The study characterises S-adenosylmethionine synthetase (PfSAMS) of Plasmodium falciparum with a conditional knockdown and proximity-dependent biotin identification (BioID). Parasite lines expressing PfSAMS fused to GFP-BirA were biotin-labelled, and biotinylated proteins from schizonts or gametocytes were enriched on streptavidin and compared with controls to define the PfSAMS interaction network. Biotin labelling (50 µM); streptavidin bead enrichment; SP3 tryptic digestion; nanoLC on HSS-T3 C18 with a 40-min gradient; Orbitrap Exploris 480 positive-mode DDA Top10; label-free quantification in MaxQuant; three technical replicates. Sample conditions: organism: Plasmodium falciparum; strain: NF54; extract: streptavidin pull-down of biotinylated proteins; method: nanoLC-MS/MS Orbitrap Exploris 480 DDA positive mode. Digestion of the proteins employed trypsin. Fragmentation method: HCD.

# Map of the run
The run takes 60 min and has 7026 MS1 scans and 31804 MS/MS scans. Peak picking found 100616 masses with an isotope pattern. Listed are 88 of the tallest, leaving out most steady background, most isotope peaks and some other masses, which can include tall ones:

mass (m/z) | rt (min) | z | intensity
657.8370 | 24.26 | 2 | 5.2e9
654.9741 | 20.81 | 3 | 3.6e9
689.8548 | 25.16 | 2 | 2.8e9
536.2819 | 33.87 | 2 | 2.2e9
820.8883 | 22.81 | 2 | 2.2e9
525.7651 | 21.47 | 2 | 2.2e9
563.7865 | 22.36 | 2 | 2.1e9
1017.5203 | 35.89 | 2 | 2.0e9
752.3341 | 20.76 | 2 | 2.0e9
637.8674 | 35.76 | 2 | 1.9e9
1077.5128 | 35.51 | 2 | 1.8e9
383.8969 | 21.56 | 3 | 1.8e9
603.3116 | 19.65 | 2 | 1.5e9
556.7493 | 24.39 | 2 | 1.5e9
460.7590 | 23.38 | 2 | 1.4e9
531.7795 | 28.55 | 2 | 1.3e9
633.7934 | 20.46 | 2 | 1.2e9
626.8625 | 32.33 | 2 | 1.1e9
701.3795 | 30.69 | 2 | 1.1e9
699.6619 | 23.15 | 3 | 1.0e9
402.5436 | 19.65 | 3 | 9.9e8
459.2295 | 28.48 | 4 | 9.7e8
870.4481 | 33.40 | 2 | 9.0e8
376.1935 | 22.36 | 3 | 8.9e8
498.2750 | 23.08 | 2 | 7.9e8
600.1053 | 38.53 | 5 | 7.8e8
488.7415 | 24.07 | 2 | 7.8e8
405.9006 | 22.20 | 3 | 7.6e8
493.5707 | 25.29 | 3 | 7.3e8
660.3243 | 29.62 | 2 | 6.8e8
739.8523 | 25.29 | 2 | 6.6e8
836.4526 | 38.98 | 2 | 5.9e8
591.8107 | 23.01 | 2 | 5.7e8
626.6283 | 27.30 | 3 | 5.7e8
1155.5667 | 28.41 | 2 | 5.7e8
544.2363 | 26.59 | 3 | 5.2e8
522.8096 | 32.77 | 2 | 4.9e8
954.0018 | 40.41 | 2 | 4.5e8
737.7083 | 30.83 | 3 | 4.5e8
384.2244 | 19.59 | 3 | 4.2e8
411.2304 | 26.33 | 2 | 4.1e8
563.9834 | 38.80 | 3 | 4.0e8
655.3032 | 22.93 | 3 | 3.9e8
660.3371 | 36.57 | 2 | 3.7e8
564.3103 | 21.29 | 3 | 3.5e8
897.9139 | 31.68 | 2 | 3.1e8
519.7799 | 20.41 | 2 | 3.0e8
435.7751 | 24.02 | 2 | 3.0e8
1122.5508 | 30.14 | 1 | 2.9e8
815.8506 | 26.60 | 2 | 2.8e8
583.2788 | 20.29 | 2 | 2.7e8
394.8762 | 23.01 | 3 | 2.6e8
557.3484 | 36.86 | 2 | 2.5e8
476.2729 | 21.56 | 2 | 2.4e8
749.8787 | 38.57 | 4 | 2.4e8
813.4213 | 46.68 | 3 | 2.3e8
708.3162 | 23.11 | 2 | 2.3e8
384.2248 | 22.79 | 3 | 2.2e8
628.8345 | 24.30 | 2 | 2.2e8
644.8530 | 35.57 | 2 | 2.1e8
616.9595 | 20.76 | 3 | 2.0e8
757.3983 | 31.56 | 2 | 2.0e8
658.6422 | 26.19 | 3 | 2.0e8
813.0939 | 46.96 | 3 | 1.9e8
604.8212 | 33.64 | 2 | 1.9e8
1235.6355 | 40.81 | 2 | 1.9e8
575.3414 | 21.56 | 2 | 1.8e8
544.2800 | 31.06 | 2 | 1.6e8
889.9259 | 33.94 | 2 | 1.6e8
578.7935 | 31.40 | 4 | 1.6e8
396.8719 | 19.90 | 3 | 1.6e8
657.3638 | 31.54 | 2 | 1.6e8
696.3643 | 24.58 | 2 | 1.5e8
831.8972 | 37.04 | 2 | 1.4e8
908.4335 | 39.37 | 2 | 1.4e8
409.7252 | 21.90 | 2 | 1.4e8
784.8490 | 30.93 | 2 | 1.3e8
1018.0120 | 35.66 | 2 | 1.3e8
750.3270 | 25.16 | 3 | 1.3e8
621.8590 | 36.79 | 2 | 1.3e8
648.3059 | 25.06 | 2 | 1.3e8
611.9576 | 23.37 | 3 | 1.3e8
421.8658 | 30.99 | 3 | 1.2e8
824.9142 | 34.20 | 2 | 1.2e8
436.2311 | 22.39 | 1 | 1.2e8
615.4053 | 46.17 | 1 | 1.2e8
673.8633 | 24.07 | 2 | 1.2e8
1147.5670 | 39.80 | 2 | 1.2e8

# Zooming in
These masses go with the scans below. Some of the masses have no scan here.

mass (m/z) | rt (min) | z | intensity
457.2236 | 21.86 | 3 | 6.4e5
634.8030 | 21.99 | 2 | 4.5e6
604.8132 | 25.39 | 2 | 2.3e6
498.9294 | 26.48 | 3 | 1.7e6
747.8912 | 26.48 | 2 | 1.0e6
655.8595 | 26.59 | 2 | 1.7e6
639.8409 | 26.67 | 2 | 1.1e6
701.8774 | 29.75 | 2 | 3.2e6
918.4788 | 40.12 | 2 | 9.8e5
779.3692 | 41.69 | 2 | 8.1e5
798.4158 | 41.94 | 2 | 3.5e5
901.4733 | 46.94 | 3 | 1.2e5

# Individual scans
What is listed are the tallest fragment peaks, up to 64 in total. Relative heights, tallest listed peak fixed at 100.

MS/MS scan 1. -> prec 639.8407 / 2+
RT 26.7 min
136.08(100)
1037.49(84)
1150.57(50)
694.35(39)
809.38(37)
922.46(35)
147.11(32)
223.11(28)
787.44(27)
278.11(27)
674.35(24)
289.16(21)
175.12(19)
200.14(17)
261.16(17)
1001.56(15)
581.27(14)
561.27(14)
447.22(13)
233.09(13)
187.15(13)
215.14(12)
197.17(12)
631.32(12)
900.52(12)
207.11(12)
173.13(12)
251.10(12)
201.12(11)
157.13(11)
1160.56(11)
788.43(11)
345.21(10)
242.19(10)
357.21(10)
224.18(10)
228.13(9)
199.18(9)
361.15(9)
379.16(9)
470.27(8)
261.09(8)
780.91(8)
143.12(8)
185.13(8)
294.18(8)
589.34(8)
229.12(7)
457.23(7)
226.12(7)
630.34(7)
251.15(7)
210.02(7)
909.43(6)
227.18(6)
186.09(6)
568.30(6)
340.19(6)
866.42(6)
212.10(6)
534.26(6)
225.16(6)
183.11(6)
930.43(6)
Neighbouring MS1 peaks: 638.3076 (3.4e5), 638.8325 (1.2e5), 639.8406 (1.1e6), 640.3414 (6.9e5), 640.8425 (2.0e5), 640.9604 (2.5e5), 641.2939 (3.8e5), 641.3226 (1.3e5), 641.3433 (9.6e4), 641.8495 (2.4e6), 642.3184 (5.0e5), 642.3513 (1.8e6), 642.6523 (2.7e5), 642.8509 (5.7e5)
Top hit: YNTLLLNADNK
Match confidence: 99%
Other possibilities: nothing close
Fragment annotation: 147.11 = y1 | 261.16 = y2 | 447.22 = y4 | 561.27 = y5 | 674.35 = y6 | 787.44 = y7 | 900.52 = y8 | 1001.56 = y9 | 278.11 = b2 | 379.16 = b3 | 261.09 = b2-17 | 361.15 = b3-18 | 631.32 = precursor-17^2+ | 136.08 = Imm-Y
Likely interfering peptide: KLDLDLYENR/2 at m/z 639.84, with 175.12 = y1 | 242.19 = b2 | 289.16 = y2 | 357.21 = b3 | 581.27 = y4 | 694.35 = y5 | 809.38 = y6 | 922.46 = y7 | 1037.49 = y8 | 1150.57 = y9

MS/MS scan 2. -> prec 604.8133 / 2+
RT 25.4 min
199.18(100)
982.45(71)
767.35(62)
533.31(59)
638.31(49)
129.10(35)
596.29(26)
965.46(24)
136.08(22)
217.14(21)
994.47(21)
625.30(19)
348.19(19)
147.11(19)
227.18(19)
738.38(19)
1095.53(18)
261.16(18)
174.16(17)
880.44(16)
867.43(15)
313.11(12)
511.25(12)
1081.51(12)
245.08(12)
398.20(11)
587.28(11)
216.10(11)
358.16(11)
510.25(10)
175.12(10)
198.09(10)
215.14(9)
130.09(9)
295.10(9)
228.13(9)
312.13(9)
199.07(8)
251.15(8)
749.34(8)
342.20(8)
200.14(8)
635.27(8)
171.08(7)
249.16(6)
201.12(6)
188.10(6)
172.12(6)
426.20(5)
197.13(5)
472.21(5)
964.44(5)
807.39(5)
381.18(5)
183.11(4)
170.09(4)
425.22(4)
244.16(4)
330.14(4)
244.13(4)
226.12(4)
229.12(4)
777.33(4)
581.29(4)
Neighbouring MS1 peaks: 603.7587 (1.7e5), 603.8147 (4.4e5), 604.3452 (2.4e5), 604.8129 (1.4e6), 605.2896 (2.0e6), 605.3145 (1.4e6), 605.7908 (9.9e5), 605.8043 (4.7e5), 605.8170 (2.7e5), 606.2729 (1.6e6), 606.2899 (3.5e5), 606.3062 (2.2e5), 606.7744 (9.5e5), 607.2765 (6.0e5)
Top hit: LLDELNYSNK
Match confidence: 99%
Other possibilities: nothing close
Fragment annotation: 147.11 = y1 | 261.16 = y2 | 348.19 = y3 | 511.25 = y4 | 625.30 = y5 | 738.38 = y6 | 867.43 = y7 | 982.45 = y8 | 1095.53 = y9 | 227.18 = b2 | 342.20 = b3 | 129.10 = y1-18 | 130.09 = y1-17 | 244.13 = y2-17 | 964.44 = y8-18 | 199.18 = a2 | 358.16 = int. LDE | 472.21 = int. DELN | 136.08 = Imm-Y
Likely interfering peptide: QSNIEGAFMGR/2 at m/z 605.29, with 175.12 = y1 | 216.10 = b2 | 330.14 = b3 | 510.25 = y4 | 581.29 = y5 | 638.31 = y6 | 767.35 = y7 | 880.44 = y8 | 994.47 = y9 | 1081.51 = y10

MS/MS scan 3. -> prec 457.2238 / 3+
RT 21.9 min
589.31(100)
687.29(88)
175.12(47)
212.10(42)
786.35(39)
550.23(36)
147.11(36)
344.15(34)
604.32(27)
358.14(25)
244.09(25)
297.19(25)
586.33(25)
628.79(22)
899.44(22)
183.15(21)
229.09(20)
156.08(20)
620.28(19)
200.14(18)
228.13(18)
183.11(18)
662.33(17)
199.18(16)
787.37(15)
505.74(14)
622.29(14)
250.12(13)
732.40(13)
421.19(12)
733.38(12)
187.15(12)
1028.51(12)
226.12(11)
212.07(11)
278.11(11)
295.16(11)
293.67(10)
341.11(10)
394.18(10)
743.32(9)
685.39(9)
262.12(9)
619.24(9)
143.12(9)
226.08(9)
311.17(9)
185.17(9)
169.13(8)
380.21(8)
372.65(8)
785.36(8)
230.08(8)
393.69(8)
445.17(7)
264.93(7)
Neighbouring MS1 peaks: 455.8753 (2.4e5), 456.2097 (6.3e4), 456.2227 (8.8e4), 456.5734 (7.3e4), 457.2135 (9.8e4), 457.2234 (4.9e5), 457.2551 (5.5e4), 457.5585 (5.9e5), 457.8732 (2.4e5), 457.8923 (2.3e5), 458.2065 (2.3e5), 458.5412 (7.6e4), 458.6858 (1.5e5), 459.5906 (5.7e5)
Top hit: INNELVHEMDR
Match confidence: 99%
Other possibilities: nothing close
Fragment annotation: 175.12 = y1 | 421.19 = y3 | 550.23 = y4 | 687.29 = y5 | 344.15 = y5^2+ | 786.35 = y6 | 393.69 = y6^2+ | 899.44 = y7 | 628.79 = y10^2+ | 228.13 = b2 | 505.74 = y8-18^2+ | 620.28 = y10-17^2+ | 200.14 = a2 | 358.14 = int. NNE

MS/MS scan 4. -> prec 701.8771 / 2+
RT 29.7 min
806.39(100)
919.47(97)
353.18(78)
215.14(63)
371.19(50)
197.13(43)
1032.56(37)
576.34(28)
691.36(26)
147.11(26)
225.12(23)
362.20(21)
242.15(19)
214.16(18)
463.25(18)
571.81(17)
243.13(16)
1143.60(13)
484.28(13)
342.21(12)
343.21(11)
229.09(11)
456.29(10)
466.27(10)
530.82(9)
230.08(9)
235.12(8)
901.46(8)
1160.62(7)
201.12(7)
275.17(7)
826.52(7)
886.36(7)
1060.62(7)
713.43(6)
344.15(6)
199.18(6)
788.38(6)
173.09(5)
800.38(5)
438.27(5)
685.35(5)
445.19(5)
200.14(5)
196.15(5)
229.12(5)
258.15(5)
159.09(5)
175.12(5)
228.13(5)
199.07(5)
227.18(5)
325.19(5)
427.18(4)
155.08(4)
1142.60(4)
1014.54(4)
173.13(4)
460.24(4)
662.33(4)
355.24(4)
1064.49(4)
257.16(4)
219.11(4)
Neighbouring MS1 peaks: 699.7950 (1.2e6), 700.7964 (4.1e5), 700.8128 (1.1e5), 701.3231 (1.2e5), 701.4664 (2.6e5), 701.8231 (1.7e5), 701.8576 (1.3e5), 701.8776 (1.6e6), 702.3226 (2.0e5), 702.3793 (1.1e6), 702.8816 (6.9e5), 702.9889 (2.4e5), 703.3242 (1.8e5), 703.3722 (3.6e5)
Top hit: EIQILN(deam)DLTSQK
Match confidence: 99%
Other possibilities: nothing close
Fragment annotation: 147.11 = y1 | 275.17 = y2 | 362.20 = y3 | 463.25 = y4 | 576.34 = y5 | 691.36 = y6 | 806.39 = y7 | 919.47 = y8 | 460.24 = y8^2+ | 1032.56 = y9 | 1160.62 = y10 | 243.13 = b2 | 371.19 = b3 | 484.28 = b4 | 257.16 = y2-18 | 258.15 = y2-17 | 788.38 = y7-18 | 1014.54 = y9-18 | 1142.60 = y10-18 | 1143.60 = y10-17 | 571.81 = y10-18^2+ | 225.12 = b2-18 | 353.18 = b3-18 | 466.27 = b4-18 | 215.14 = a2 | 199.18 = int. IL-28 | 201.12 = int. LN(deam)-28 | 214.16 = int. IQ-28 | 227.18 = int. IL | 229.12 = int. LN(deam) | 242.15 = int. IQ | 344.15 = int. LN(deam)D | 355.24 = int. IQI | 445.19 = int. N(deam)DLT

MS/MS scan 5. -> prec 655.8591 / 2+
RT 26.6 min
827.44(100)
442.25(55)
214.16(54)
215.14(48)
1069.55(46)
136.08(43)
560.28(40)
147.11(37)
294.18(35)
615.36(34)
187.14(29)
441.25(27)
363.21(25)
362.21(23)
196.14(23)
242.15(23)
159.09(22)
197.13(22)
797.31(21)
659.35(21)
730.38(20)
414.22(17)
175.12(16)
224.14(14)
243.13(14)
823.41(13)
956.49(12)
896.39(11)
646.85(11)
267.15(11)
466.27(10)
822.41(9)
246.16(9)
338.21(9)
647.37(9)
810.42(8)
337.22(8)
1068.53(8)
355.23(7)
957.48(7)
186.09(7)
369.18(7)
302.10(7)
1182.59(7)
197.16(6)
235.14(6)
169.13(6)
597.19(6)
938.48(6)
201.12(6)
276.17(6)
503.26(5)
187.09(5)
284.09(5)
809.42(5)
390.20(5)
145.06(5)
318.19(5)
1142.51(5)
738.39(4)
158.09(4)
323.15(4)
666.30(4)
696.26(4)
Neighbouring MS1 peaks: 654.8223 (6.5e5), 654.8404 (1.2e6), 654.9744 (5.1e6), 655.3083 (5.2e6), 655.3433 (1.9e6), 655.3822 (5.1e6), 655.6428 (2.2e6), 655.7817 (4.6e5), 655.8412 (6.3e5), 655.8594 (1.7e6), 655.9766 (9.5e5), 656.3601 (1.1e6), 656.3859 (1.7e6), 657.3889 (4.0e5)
Top hit: QILEPN(deam)NVNLR
Match confidence: 95%
Other possibilities: nothing close
Fragment annotation: 175.12 = y1 | 615.36 = y5 | 730.38 = y6 | 827.44 = y7 | 414.22 = y7^2+ | 956.49 = y8 | 242.15 = b2 | 355.23 = b3 | 158.09 = y1-17 | 810.42 = y7-17 | 224.14 = b2-18 | 337.22 = b3-18 | 338.21 = b3-17 | 466.27 = b4-18 | 214.16 = a2 | 646.85 = precursor-18^2+

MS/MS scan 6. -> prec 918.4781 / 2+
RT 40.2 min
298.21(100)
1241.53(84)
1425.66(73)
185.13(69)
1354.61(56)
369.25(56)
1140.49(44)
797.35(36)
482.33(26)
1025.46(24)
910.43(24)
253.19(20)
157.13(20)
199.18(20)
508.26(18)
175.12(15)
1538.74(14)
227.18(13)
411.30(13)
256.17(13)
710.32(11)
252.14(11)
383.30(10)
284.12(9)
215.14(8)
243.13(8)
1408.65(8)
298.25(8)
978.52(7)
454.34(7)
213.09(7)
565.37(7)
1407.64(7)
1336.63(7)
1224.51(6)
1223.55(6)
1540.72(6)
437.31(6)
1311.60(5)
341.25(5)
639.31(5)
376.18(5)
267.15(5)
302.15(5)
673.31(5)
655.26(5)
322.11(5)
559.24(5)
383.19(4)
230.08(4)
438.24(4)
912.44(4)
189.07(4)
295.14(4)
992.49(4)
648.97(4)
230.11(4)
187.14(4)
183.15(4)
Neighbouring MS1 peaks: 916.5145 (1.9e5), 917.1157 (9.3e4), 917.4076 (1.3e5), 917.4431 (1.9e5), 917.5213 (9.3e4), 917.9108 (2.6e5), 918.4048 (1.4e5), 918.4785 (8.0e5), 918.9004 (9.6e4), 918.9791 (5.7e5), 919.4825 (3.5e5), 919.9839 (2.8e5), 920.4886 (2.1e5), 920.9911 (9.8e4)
Top hit: IALIALTDDISSDMTTR
Match confidence: 99%
Other possibilities: nothing close
Fragment annotation: 175.12 = y1 | 508.26 = y4 | 710.32 = y6 | 797.35 = y7 | 910.43 = y8 | 1025.46 = y9 | 1140.49 = y10 | 1241.53 = y11 | 1354.61 = y12 | 1425.66 = y13 | 1538.74 = y14 | 185.13 = b2 | 298.21 = b3 | 411.30 = b4 | 482.33 = b5 | 1224.51 = y11-17 | 1407.64 = y13-18 | 157.13 = a2 | 383.30 = a4 | 454.34 = a5 | 187.14 = int. LT-28 | 199.18 = int. LI-28 | 215.14 = int. LT | 227.18 = int. LI | 369.25 = int. ALIA | 1408.65 = y13-18 M+1

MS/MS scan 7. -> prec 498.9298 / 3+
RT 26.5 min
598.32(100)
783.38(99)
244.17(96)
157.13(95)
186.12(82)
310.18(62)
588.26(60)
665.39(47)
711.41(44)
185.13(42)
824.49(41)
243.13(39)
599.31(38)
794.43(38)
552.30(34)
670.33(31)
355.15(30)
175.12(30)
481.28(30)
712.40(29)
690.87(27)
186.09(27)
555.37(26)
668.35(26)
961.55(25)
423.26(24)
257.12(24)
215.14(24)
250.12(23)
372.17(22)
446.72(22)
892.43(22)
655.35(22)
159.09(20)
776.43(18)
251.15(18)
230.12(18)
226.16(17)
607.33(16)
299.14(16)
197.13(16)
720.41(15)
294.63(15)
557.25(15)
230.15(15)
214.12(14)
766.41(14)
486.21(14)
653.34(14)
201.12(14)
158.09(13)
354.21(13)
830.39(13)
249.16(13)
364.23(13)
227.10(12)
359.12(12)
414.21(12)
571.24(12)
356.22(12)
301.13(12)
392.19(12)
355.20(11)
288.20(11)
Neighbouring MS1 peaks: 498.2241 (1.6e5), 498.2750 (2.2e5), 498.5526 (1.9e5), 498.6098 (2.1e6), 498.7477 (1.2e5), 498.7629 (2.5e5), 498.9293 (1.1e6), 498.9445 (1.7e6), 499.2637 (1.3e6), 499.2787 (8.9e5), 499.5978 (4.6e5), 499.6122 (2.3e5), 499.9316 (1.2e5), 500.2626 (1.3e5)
Top hit: TKDQDLEIELYK
Match confidence: 99%
Other possibilities: nothing close
Fragment annotation: 310.18 = y2 | 423.26 = y3 | 552.30 = y4 | 665.39 = y5 | 794.43 = y6 | 230.15 = b2 | 588.26 = b5 | 294.63 = b5^2+ | 830.39 = b7 | 776.43 = y6-18 | 571.24 = b5-17

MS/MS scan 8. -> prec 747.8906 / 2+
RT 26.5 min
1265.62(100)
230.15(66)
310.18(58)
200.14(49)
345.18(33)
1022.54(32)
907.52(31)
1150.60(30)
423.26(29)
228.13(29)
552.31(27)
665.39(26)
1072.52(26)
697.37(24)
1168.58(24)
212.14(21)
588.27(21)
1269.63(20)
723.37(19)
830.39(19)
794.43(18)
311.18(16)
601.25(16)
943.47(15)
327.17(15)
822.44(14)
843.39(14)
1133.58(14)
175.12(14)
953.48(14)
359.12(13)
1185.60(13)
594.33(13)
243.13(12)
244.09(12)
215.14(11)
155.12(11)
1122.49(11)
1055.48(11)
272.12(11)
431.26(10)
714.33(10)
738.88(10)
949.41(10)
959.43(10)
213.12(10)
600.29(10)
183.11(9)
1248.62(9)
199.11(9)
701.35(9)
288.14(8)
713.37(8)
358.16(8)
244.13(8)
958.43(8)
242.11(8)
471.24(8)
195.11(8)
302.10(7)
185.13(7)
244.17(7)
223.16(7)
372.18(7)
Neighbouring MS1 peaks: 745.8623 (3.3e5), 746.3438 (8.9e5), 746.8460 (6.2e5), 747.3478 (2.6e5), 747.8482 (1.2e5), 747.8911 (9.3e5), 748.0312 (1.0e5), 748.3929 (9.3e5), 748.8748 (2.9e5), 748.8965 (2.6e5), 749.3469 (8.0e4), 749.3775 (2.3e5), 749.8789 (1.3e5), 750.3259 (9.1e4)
Same neutral mass as scan 7, at another charge and at about the same time. The peaks in common include scan 7's b2, b5, b7, y2, y3, y4, y5 and y6.
Top hit: TKDQDLEIELYK
Match confidence: 99%
Other possibilities: nothing close
Fragment annotation: 310.18 = y2 | 423.26 = y3 | 552.31 = y4 | 665.39 = y5 | 794.43 = y6 | 907.52 = y7 | 1022.54 = y8 | 1150.60 = y9 | 1265.62 = y10 | 697.37 = y11^2+ | 230.15 = b2 | 345.18 = b3 | 588.27 = b5 | 701.35 = b6 | 830.39 = b7 | 943.47 = b8 | 1072.52 = b9 | 1185.60 = b10 | 1133.58 = y9-17 | 1248.62 = y10-17 | 212.14 = b2-18 | 213.12 = b2-17 | 327.17 = b3-18 | 1055.48 = b9-17 | 1168.58 = b10-17 | 738.88 = precursor-18^2+ | 215.14 = int. LE-28 | 243.13 = int. LE | 244.09 = int. DQ | 244.13 = int. KD | 358.16 = int. DLE | 359.12 = int. DQD | 372.18 = int. EIE | 471.24 = int. DLEI

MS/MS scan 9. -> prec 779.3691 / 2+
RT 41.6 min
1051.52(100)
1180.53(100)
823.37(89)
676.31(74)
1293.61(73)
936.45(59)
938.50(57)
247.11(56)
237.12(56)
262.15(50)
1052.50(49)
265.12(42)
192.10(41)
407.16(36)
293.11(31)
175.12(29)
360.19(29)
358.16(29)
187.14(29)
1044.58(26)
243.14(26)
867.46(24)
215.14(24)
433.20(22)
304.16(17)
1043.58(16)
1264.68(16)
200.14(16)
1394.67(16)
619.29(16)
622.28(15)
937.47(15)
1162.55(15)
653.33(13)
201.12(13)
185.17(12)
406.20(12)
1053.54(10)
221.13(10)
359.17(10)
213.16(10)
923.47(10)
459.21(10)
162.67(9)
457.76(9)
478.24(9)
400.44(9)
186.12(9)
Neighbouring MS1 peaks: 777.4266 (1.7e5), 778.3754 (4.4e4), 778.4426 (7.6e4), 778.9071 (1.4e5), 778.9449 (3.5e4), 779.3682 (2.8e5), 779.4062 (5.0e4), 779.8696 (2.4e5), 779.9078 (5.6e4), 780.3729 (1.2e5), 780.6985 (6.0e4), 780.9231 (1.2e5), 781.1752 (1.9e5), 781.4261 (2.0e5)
Top hit: YTLEDLFGWEER
Match confidence: 99%
Other possibilities: nothing close
Fragment annotation: 175.12 = y1 | 304.16 = y2 | 433.20 = y3 | 619.29 = y4 | 676.31 = y5 | 823.37 = y6 | 936.45 = y7 | 1180.53 = y9 | 1293.61 = y10 | 1394.67 = y11 | 265.12 = b2 | 622.28 = b5 | 247.11 = b2-18 | 360.19 = b3-18 | 237.12 = a2 | 187.14 = int. TL-28 | 215.14 = int. TL | 243.14 = int. LE | 358.16 = int. LED | 459.21 = int. TLED

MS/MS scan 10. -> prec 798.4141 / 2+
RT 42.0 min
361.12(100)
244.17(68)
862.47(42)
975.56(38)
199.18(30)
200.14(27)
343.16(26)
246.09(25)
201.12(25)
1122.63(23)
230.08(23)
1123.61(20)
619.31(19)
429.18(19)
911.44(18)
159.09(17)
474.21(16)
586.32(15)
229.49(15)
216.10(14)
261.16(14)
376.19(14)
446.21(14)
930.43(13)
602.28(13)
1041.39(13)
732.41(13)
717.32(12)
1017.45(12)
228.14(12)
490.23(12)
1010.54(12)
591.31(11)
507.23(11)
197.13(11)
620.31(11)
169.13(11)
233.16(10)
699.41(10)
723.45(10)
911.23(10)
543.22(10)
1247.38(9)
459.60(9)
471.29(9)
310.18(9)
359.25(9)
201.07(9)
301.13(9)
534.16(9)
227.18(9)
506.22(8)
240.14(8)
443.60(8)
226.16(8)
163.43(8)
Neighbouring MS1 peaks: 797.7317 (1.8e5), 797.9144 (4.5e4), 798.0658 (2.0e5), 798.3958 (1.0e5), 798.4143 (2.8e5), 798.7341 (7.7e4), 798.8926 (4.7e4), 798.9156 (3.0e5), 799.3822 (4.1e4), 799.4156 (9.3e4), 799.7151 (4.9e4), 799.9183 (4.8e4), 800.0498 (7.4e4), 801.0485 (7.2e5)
Top hit: MNDLFLYIDNIPK
Match confidence: 99%
Other possibilities: nothing close
Fragment annotation: 244.17 = y2 | 471.29 = y4 | 586.32 = y5 | 699.41 = y6 | 862.47 = y7 | 975.56 = y8 | 1122.63 = y9 | 246.09 = b2 | 361.12 = b3 | 474.21 = b4 | 226.16 = y2-18 | 717.32 = b6-17 | 446.21 = a4 | 343.16 = int. NDL | 376.19 = int. DLF | 490.23 = int. NDLF | 506.22 = int. YIDN

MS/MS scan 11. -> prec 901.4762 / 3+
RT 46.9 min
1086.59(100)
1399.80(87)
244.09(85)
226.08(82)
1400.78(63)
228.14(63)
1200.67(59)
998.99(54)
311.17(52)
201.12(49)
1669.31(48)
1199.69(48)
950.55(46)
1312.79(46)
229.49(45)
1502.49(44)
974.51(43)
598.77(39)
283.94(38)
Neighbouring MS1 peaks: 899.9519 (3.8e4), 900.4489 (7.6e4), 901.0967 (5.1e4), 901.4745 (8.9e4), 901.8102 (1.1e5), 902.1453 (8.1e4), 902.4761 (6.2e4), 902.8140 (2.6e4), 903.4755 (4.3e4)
Top hit: ENLNNLDIYDVSIIINDHISFLK
Match confidence: 60%
Other possibilities: other 40%
Fragment annotation: 1086.59 = y9 | 1199.69 = y10 | 1312.79 = y11 | 1399.80 = y12 | 244.09 = b2 | 226.08 = b2-18 | 201.12 = int. SI | 228.14 = int. NL

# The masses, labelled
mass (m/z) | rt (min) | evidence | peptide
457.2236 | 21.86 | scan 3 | INNELVHEMDR
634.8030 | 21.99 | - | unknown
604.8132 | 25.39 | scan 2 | LLDELNYSNK
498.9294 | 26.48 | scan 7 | TKDQDLEIELYK
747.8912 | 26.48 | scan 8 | TKDQDLEIELYK
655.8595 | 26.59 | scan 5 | QILEPN(deam)NVNLR
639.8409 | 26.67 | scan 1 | YNTLLLNADNK
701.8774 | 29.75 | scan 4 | EIQILN(deam)DLTSQK
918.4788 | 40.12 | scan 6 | IALIALTDDISSDMTTR
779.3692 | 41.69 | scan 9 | YTLEDLFGWEER
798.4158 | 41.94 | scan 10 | MNDLFLYIDNIPK
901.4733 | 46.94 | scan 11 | ENLNNLDIYDVSIIINDHISFLK (uncertain)